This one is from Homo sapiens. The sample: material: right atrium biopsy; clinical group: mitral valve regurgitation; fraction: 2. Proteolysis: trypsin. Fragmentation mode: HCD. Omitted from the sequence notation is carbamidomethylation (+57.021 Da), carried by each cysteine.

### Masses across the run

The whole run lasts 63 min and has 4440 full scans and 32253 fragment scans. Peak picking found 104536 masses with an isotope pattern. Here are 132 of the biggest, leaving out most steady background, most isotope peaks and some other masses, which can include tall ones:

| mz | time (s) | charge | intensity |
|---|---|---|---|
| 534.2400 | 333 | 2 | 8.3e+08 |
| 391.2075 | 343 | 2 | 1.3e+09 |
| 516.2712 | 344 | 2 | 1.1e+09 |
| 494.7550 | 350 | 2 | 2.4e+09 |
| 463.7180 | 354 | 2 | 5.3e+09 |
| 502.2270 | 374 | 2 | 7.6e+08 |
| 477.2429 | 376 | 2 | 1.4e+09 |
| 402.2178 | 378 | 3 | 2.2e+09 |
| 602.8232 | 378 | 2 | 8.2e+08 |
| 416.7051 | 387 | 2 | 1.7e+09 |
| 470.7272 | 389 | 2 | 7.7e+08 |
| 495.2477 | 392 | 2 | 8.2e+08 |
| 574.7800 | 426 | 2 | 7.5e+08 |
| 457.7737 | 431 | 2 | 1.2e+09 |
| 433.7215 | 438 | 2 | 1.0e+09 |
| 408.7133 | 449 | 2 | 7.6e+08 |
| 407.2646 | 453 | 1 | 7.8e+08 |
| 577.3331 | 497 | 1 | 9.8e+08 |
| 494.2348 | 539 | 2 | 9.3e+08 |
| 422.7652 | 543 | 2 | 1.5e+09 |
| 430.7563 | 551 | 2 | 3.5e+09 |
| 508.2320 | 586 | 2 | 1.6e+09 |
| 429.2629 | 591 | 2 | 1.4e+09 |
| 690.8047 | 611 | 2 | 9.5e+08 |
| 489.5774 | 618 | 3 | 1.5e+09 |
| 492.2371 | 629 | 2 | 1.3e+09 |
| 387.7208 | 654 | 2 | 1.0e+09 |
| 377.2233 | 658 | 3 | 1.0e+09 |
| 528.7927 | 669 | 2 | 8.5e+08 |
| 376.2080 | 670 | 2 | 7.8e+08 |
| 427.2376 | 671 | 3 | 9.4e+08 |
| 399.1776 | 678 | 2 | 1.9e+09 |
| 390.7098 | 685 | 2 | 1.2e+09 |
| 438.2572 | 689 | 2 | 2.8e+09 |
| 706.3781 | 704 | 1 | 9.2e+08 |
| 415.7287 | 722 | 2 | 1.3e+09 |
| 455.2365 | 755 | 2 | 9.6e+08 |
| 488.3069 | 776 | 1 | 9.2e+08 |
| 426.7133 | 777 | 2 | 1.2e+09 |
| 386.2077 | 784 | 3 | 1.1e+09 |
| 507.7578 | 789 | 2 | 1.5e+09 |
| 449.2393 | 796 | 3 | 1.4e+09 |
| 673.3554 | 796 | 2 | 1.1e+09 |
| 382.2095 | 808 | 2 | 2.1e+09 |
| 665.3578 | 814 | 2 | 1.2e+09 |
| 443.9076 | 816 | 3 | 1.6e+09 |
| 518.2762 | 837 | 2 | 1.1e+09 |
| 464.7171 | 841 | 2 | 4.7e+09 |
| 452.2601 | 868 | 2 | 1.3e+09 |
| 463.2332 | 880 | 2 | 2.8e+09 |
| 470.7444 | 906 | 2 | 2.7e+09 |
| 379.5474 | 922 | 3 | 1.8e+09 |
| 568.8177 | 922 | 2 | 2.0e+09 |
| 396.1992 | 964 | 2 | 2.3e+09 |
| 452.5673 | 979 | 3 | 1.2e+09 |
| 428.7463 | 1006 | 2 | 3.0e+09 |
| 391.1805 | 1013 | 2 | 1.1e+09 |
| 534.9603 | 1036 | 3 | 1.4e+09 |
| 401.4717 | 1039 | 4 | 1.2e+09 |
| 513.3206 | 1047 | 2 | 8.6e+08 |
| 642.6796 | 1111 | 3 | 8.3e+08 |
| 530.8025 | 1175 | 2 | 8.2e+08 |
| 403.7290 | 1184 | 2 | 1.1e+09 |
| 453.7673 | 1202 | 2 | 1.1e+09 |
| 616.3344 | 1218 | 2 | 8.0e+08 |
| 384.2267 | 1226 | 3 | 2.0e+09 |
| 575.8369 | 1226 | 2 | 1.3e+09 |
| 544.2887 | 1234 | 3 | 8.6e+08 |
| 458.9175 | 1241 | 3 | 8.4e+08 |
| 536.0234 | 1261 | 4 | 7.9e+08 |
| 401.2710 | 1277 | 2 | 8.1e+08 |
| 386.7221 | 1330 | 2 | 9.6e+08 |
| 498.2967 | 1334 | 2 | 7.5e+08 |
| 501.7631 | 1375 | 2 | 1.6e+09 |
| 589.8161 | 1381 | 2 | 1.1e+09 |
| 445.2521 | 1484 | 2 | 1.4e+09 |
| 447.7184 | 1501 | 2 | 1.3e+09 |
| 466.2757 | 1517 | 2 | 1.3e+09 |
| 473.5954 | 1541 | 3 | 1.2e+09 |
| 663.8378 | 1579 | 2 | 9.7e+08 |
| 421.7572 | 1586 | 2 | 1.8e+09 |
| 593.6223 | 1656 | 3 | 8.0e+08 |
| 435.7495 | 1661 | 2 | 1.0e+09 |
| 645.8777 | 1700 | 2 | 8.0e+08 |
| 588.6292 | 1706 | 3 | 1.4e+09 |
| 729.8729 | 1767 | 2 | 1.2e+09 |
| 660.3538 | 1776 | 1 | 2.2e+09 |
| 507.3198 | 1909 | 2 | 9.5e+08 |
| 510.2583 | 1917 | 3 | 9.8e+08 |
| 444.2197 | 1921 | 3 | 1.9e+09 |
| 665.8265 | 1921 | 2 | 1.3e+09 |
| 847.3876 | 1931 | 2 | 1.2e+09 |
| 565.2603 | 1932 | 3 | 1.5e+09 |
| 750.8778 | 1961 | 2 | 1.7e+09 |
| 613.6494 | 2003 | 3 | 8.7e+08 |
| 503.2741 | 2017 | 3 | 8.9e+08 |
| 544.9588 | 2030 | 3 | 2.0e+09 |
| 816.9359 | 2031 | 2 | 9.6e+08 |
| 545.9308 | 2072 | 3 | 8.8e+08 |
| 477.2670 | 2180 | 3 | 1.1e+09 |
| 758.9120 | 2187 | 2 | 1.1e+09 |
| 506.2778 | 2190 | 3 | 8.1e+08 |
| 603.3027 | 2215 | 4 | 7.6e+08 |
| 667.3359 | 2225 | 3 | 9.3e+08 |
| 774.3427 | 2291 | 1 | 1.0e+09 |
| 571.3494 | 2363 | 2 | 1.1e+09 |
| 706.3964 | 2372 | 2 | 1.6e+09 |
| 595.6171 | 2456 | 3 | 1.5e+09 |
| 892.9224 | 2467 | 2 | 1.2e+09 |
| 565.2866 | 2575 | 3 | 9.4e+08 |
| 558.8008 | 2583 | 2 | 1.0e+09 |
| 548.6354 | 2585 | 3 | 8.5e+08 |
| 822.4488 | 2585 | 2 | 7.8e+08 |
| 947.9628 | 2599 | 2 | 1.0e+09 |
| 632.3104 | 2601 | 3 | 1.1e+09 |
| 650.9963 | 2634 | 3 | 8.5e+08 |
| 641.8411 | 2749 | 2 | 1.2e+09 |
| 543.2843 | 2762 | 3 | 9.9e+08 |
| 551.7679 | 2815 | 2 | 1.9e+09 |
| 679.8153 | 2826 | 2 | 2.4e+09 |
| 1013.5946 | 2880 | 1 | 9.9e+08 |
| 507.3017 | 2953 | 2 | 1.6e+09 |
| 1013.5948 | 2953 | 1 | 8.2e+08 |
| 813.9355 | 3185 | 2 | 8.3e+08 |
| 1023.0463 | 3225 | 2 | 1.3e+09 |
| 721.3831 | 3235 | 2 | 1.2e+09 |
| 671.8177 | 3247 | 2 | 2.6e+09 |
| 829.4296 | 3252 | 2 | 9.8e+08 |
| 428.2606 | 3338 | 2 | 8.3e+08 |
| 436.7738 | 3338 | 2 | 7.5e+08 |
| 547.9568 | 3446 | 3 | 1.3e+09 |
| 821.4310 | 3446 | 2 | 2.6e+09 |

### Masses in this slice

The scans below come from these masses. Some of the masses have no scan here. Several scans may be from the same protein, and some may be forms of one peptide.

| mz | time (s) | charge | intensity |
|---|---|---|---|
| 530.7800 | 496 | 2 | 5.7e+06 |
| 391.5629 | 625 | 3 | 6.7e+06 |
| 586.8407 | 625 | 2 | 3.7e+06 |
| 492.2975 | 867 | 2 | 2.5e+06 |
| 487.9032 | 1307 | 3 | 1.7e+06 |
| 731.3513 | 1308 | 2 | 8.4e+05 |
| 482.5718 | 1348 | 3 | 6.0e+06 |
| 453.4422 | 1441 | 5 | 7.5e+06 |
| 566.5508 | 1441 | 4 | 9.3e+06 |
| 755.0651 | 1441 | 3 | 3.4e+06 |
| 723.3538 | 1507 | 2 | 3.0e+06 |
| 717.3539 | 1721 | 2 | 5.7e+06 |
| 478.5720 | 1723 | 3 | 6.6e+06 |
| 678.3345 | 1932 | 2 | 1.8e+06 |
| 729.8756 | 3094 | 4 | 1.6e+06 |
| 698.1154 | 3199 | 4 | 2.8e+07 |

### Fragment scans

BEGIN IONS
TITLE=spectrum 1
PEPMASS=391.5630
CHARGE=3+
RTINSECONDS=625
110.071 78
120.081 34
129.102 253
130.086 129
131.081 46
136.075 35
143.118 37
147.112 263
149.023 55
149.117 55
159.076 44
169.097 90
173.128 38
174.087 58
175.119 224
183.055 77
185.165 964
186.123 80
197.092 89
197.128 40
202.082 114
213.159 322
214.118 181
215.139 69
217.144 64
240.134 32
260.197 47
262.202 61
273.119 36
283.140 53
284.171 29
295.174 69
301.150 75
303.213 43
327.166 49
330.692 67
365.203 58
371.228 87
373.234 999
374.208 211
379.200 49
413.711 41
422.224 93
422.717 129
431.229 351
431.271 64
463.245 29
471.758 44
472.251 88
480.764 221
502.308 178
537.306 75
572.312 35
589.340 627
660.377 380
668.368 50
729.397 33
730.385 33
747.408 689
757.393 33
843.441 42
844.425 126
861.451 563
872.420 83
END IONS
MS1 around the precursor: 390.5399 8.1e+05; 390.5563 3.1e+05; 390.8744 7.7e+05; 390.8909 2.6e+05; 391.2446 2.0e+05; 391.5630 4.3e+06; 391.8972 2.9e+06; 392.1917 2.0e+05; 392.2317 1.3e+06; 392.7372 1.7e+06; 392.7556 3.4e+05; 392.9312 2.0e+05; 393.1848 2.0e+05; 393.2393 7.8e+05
Assignments:
SA-CO internal	131.081
SA internal	159.076
NS-CO internal	174.087
y1	175.119
a2	185.165
VN-CO internal	186.123
NS internal	202.082
b2	213.159
VN internal	214.118
NSA internal	273.119
VNS-H2O internal	283.140
y5 2+	295.174
VNS internal	301.150
y2	303.213
y6 2+	330.692
y7-H2O 2+	365.203
y7 2+	374.208
y8-H2O 2+	422.224
y8-NH3 2+	422.717
y8 2+	431.229
y3	431.271
y9-H2O 2+	471.758
y9-NH3 2+	472.251
y9 2+	480.764
y4	502.308
y10 2+	537.306
y5-NH3	572.312
y5	589.340
y6	660.377
y7-H2O	729.397
y7-NH3	730.385
y7	747.408
y8-H2O	843.441
y8-NH3	844.425
y8	861.451
ID: VLVNSASAQKR - 0.99
Source protein: CLIP-associating protein 2 (CLASP2, O75122)

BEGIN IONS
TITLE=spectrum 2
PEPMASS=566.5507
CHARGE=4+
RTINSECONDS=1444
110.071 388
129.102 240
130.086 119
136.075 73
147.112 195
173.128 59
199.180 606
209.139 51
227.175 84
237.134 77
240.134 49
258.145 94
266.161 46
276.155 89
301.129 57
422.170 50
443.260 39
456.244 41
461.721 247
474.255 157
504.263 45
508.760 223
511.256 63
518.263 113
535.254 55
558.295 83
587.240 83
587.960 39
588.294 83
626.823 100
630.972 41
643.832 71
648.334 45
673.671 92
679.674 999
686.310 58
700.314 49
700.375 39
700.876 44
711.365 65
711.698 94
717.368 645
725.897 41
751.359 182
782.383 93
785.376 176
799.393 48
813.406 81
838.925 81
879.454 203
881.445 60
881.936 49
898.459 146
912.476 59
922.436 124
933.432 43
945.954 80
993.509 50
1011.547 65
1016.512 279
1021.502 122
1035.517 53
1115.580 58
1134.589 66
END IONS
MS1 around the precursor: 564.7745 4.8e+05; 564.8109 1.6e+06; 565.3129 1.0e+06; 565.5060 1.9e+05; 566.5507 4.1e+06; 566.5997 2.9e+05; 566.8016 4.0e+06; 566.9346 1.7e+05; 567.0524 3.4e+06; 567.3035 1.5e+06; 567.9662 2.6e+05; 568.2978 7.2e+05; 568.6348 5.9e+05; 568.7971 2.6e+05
Assignments:
immonium H	110.071
y1-H2O	129.102
y1-NH3	130.086
immonium Y	136.075
y1	147.112
a2	199.180
VH-CO internal	209.139
b2	227.175
VH internal	237.134
y2-H2O	258.145
HK internal	266.161
y2	276.155
y4-H2O	456.244
y4	474.255
y8 2+	508.760
y9 2+	558.295
y5	588.294
y10 2+	626.823
y17 3+	679.674
y18 3+	717.368
y12 2+	725.897
y6	751.359
b7	813.406
y14-H2O 2+	838.925
y7	879.454
b8	912.476
b9	1011.547
y8	1016.512
y9	1115.580
ID: LLGEREDVVHVHKYNPTEK - 0.99
Source protein: Peptidyl-glycine alpha-amidating monooxygenase (PAM, P19021)

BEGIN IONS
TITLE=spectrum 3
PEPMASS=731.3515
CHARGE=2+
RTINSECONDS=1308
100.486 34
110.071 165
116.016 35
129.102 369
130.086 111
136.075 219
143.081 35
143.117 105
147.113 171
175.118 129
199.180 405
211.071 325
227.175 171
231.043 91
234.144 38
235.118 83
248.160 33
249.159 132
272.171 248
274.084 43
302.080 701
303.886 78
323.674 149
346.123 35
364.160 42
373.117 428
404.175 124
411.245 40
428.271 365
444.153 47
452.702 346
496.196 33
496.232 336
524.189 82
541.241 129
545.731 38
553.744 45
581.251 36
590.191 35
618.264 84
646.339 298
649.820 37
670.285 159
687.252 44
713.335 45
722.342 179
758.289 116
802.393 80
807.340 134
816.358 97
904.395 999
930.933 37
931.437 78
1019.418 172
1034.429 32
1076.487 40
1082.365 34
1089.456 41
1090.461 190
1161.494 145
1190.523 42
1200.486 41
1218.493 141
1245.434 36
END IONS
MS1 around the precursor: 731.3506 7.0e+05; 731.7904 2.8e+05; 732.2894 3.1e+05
Assignments:
y1	175.118
a2	199.180
b2	227.175
y2	272.171
EDT internal	346.123
y3-NH3	411.245
y3	428.271
y7 2+	496.232
y8 2+	553.744
y9 2+	618.264
y4	646.339
precursor-H2O 2+	722.342
b7	816.358
b8	1034.429
y8-NH3	1089.456
b9	1190.523
y9-NH3	1218.493
ID: LIEDTEDW[Dioxidation]RPR - 0.90
Source protein: Isoform 6 of PDZ and LIM domain protein 5 (PDLIM5, Q96HC4-6) (or a close relative)

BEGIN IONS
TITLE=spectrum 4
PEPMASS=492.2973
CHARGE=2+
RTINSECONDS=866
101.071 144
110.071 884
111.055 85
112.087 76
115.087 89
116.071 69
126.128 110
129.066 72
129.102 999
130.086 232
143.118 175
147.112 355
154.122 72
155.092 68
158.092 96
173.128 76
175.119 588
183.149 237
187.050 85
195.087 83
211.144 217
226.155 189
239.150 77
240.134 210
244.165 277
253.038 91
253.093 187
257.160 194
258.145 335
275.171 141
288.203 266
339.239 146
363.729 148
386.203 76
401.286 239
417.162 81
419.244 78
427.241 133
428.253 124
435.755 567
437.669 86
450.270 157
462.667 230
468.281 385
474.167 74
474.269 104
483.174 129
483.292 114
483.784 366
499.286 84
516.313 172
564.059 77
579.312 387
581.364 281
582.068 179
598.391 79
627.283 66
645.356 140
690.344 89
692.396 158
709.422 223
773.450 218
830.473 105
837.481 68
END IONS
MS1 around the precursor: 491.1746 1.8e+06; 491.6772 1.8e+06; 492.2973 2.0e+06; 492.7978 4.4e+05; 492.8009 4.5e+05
Assignments:
immonium Q	101.071
y1-H2O	129.102
y1-NH3	130.086
y1	147.112
b2-H2O	240.134
y2-H2O	257.160
b2	258.145
y2	275.171
y6 2+	363.729
b3	386.203
b7 2+	419.244
y4-NH3	468.281
precursor-H2O 2+	483.292
precursor-NH3 2+	483.784
b4	499.286
y5-NH3	581.364
y5	598.391
b6-NH3	692.396
b6	709.422
b7	837.481
ID: EKQLLPQK - 0.85
Source protein: Leucine-rich repeat transmembrane protein CCDC168 (CCDC168, Q8NDH2)

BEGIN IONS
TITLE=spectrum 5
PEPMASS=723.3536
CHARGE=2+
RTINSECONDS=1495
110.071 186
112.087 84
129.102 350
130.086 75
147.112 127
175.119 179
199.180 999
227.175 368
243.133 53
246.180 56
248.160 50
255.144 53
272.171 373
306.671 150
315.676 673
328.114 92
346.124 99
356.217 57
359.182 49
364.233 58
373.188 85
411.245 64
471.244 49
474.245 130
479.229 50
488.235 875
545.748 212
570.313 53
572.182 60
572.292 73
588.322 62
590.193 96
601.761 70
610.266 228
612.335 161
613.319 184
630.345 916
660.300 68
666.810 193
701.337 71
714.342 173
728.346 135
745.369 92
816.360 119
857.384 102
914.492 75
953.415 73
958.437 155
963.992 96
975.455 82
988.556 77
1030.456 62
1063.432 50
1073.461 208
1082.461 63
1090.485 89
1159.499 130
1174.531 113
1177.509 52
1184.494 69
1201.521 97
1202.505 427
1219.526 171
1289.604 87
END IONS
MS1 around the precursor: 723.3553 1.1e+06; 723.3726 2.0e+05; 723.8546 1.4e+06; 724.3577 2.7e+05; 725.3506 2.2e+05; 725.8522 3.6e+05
Against scan 3, this peptide measures about 16.00 Da lighter. Recurring here: that scan's b2, b7, y1 and y2. Moved by the same mass, divided by the ion's charge: scan 3's b9 to 1174.531, y4 to 630.345, y7 2+ to 488.235, y8 2+ to 545.748, y9 2+ to 610.266.
Assignments:
immonium R-NH3	112.087
y1	175.119
a2	199.180
b2	227.175
IE internal	243.133
y2-NH3	255.144
y2	272.171
EDT-H2O internal	328.114
EDT internal	346.124
b3	356.217
W[Oxidation]R internal	359.182
y5 2+	373.188
y3-NH3	411.245
b4	471.244
y7-H2O 2+	479.229
y7 2+	488.235
y8 2+	545.748
b5	572.292
y9-NH3 2+	601.761
y9 2+	610.266
y4-H2O	612.335
y4-NH3	613.319
y4	630.345
y10 2+	666.810
b6	701.337
precursor-H2O 2+	714.342
y5-NH3	728.346
y5	745.369
b7	816.360
y6-NH3	857.384
y7-NH3	958.437
y7	975.455
y8-NH3	1073.461
y8	1090.485
b9	1174.531
y9-H2O	1201.521
y9-NH3	1202.505
y9	1219.526
ID: LIEDTEDW[Oxidation]RPR - 0.75
Source protein: Isoform 6 of PDZ and LIM domain protein 5 (PDLIM5, Q96HC4-6) (or a close relative), if the peptide is right

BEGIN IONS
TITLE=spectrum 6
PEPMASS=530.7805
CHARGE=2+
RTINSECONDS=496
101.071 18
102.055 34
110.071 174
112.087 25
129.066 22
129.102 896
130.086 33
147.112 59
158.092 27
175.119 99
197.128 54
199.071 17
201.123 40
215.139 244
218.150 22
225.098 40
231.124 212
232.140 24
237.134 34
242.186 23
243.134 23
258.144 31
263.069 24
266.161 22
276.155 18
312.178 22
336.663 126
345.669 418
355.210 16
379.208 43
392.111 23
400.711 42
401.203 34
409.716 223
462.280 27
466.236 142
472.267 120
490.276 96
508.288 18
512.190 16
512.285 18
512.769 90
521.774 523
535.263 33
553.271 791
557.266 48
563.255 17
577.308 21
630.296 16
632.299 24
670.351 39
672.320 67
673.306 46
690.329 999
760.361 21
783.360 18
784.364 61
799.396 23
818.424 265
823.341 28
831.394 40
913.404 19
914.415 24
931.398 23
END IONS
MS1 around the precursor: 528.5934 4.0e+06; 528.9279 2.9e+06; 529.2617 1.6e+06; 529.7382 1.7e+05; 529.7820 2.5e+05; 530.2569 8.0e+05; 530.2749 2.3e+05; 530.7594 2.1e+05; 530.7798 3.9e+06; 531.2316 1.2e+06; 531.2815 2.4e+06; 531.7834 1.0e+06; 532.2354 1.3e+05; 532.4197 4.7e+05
Assignments:
a1	102.055
immonium H	110.071
immonium R-NH3	112.087
y1-NH3	158.092
y1	175.119
a2	215.139
HS internal	225.098
y2	232.140
IK internal	242.186
b2	243.134
KH internal	266.161
y6-H2O 2+	336.663
y6 2+	345.669
y3	379.208
y7-H2O 2+	400.711
y7-NH3 2+	401.203
y7 2+	409.716
y4	466.236
b4-H2O	490.276
b4	508.288
precursor-H2O 2+	521.774
y5-H2O	535.263
y5	553.271
b5-H2O	577.308
y6-H2O	672.320
y6-NH3	673.306
y6	690.329
y7	818.424
ID: EIKHSSFGR - 0.99
Source protein: Peptidyl-glycine alpha-amidating monooxygenase (PAM, P19021)

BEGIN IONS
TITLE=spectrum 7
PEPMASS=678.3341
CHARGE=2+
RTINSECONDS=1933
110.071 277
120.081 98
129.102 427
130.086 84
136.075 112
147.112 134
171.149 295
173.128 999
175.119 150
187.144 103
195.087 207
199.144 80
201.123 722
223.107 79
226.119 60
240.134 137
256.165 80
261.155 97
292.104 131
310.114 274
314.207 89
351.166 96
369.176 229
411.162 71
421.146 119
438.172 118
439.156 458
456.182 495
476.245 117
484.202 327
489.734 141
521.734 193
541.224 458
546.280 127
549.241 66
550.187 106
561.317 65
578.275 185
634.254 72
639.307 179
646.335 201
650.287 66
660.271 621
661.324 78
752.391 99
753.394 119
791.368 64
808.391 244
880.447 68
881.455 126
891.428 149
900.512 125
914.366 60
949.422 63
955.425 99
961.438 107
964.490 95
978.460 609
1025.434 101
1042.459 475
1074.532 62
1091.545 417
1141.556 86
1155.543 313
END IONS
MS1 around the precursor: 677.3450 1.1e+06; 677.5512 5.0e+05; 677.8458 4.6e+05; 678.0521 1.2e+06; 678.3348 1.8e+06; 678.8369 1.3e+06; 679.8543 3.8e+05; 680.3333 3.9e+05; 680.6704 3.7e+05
Assignments:
immonium F	120.081
y1-H2O	129.102
y1-NH3	130.086
y1	147.112
a2	173.128
b2	201.123
y2	261.155
b3	314.207
y8-CH4SO 2+	489.734
y8 2+	521.734
y9-CH4SO 2+	546.280
y9 2+	578.275
precursor-CH4SO 2+	646.335
y5	661.324
y6-NH3	791.368
y6	808.391
y7-CH4SO	891.428
y7	955.425
y8-CH4SO	978.460
y8-NH3	1025.434
y8	1042.459
y9-CH4SO	1091.545
y9	1155.543
ID: SIISM[Oxidation]FDRENK - 0.99
Source protein: Programmed cell death protein 6 (PDCD6, O75340)
Apparently also in the isolation window: VVGAM[Oxidation]QLYSVDR (2+, m/z 677.34): y1 175.119, b2 199.144, b3 256.165, y4 476.245, y5 639.307, y6 752.391, y7 880.447

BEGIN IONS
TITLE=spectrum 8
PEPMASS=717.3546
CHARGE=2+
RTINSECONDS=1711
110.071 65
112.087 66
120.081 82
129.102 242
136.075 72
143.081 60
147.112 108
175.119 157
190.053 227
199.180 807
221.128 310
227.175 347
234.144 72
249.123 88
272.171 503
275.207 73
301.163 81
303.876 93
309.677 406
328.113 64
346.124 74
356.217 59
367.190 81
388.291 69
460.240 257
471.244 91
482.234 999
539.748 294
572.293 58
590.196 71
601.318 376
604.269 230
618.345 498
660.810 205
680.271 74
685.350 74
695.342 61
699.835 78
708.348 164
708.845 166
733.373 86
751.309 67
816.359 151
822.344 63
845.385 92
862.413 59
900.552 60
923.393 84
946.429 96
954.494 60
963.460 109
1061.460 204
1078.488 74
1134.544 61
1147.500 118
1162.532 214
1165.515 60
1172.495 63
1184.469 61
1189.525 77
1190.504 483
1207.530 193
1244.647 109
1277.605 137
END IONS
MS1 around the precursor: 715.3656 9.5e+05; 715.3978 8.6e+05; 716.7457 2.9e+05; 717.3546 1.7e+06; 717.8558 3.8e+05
Relative to scan 3, the neutral mass is about 27.99 Da lighter. Recurring here: scan 3's b2, b7, y1 and y2. Shifted by that mass, divided by the ion's charge: scan 3's b9 to 1162.532, y4 to 618.345, y7 2+ to 482.234, y8 2+ to 539.748, y9 2+ to 604.269.
Assignments:
immonium R-NH3	112.087
y1	175.119
a2	199.180
b2	227.175
y2	272.171
EDT-H2O internal	328.113
EDT internal	346.124
b3	356.217
y5 2+	367.190
b4	471.244
y7 2+	482.234
y8 2+	539.748
b5	572.293
y4-NH3	601.318
y9 2+	604.269
y4	618.345
y10 2+	660.810
precursor-H2O 2+	708.348
precursor-NH3 2+	708.845
y5	733.373
b7	816.359
y6-NH3	845.385
y6	862.413
y7-NH3	946.429
y7	963.460
y8-NH3	1061.460
y8	1078.488
a9	1134.544
b9	1162.532
y9-H2O	1189.525
y9-NH3	1190.504
y9	1207.530
ID: LIEDTEDW[Trp->Kynurenin]RPR - 0.90
Source protein: Isoform 6 of PDZ and LIM domain protein 5 (PDLIM5, Q96HC4-6) (or a close relative)

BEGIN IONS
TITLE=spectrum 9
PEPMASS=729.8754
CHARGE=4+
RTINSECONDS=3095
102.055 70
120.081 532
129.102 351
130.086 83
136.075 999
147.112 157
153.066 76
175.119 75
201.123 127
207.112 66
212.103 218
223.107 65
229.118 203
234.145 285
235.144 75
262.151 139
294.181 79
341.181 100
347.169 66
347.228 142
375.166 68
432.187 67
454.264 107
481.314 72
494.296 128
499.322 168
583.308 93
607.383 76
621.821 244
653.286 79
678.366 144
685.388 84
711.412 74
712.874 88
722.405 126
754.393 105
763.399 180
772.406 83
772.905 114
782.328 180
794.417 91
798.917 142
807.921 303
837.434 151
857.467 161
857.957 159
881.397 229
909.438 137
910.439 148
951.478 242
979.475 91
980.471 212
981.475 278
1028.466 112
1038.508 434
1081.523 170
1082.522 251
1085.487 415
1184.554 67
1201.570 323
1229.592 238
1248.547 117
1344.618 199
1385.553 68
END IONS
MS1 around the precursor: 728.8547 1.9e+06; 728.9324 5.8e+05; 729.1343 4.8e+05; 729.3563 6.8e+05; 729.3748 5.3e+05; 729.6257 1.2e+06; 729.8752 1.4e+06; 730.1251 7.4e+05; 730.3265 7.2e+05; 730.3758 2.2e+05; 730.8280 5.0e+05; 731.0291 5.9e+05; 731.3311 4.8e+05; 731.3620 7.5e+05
Assignments:
immonium E	102.055
immonium F	120.081
y1-H2O	129.102
y1-NH3	130.086
immonium Y	136.075
y1	147.112
LS internal	201.123
DL internal	229.118
y2	234.145
y3	347.228
b4-H2O	481.314
y4	494.296
b4	499.322
y5	607.383
b10 2+	621.821
b11 2+	678.366
b12-H2O 2+	712.874
y6	722.405
b13-H2O 2+	763.399
b13 2+	772.406
b13 2+ M+1	772.905
b14-H2O 2+	798.917
b14 2+	807.921
y7	837.434
y8	951.478
y9	1038.508
y10-NH3	1184.554
y10	1201.570
ID: KEKIPLQM[Oxidation]EELSTAVYSNDDLFISK with an M+2 precursor - 0.95
Source protein: Reticulon-4 (RTN4, Q9NQC3)

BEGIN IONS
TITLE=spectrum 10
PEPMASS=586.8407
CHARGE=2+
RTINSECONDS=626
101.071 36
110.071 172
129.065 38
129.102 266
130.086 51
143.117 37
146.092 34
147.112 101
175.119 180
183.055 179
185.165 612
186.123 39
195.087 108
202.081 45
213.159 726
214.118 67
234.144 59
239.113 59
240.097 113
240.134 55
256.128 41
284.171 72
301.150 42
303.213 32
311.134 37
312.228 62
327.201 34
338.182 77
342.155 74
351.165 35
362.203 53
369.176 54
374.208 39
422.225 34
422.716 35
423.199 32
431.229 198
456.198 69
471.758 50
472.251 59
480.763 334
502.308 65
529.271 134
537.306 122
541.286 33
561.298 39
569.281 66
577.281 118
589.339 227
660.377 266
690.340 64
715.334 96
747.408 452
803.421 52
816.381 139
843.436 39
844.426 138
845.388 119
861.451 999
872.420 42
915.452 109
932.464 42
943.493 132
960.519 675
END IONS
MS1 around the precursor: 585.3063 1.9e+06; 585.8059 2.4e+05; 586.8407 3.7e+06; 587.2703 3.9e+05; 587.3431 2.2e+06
The same neutral mass as scan 1, in a different charge state and at about the same time. Shared peaks include scan 1's y5, y6, y7, y7 2+, y8, y8 2+, y9 2+ and y10 2+.
Assignments:
immonium Q	101.071
y1	175.119
a2	185.165
VN-CO internal	186.123
NS internal	202.081
b2	213.159
VN internal	214.118
VNS internal	301.150
y2	303.213
b3	312.228
LVN internal	327.201
y7 2+	374.208
y8-H2O 2+	422.225
y8-NH3 2+	422.716
y8 2+	431.229
y9-H2O 2+	471.758
y9-NH3 2+	472.251
y9 2+	480.763
y4	502.308
y10 2+	537.306
y5	589.339
y6	660.377
y7	747.408
y8-H2O	843.436
y8-NH3	844.426
y8	861.451
y9-NH3	943.493
y9	960.519
ID: VLVNSASAQKR - 0.99
Source protein: CLIP-associating protein 2 (CLASP2, O75122)
Apparently also in the isolation window: QQVTGEPQER (2+, m/z 586.29): y4 529.271, y6 715.334, y7 816.381, y8 915.452

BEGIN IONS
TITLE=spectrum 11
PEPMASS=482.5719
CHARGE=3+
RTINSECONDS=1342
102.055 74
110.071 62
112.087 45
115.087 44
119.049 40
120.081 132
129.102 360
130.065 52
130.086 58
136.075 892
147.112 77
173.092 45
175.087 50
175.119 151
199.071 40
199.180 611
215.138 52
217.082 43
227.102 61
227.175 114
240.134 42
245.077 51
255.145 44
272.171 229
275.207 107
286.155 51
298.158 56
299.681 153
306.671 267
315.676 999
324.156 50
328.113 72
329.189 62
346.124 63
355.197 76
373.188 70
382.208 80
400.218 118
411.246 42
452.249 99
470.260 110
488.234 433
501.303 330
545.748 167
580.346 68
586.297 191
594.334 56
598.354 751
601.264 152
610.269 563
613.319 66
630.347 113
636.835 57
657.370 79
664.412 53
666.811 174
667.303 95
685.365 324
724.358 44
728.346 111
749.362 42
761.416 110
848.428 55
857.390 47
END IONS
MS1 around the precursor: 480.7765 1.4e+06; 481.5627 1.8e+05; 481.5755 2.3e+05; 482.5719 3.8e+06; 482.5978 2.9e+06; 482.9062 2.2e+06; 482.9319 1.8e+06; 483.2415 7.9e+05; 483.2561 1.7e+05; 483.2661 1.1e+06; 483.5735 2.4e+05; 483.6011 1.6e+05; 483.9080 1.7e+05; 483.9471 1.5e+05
Relative to scan 8, this peptide measures about 12.00 Da heavier. Shared peaks include scan 8's b2, y1 and y2. Shifted by that mass, divided by the ion's charge: that scan's y4 to 630.347, y5 2+ to 373.188, y7 2+ to 488.234, y8 2+ to 545.748, y9 2+ to 610.269.
Assignments:
immonium E	102.055
immonium R-NH3	112.087
y1	175.119
DT-H2O internal	199.071
a2	199.180
DT internal	217.082
b2	227.175
ED internal	245.077
y2-NH3	255.145
y2	272.171
y4 2+	315.676
EDT-H2O internal	328.113
EDT internal	346.124
y5 2+	373.188
y3-NH3	411.246
y7 2+	488.234
y8 2+	545.748
y9-H2O 2+	601.264
y9 2+	610.269
y4-NH3	613.319
y4	630.347
y10 2+	666.811
y5-NH3	728.346
y6-NH3	857.390
ID: LIEDTEDW[Oxidation]RPR - 0.75
Source protein: Isoform 6 of PDZ and LIM domain protein 5 (PDLIM5, Q96HC4-6) (or a close relative), if the peptide is right

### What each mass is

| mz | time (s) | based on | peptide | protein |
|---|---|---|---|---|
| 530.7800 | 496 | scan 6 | EIKHSSFGR | PAM |
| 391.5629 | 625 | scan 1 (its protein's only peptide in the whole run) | VLVNSASAQKR | CLASP2 (rests on one peptide) |
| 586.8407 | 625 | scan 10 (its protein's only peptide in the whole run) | VLVNSASAQKR | CLASP2 (rests on one peptide) |
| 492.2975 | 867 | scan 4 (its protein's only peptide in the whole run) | EKQLLPQK | CCDC168 (rests on one peptide) |
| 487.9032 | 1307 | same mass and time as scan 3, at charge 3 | LIEDTEDW[Dioxidation]RPR | PDLIM5 (or a close relative) |
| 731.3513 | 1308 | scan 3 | LIEDTEDW[Dioxidation]RPR | PDLIM5 (or a close relative) |
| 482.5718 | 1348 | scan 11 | LIEDTEDW[Oxidation]RPR (uncertain) | PDLIM5 (or a close relative), if the peptide is right |
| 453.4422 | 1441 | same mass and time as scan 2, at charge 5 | LLGEREDVVHVHKYNPTEK | PAM |
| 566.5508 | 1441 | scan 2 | LLGEREDVVHVHKYNPTEK | PAM |
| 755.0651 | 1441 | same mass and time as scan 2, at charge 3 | LLGEREDVVHVHKYNPTEK | PAM |
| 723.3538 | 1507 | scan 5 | LIEDTEDW[Oxidation]RPR (uncertain) | PDLIM5 (or a close relative), if the peptide is right |
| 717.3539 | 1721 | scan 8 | LIEDTEDW[Trp->Kynurenin]RPR | PDLIM5 (or a close relative) |
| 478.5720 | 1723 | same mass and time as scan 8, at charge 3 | LIEDTEDW[Trp->Kynurenin]RPR | PDLIM5 (or a close relative) |
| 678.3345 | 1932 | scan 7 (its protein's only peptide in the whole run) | SIISM[Oxidation]FDRENK | PDCD6 (rests on one peptide) |
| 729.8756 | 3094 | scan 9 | KEKIPLQM[Oxidation]EELSTAVYSNDDLFISK with an M+2 precursor | RTN4 |
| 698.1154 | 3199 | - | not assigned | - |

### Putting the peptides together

- Scans 2 and 6: 2 peptides of Peptidyl-glycine alpha-amidating monooxygenase (PAM, P19021). These scans cover residues 397-415 and 721-729 of its 973 residues.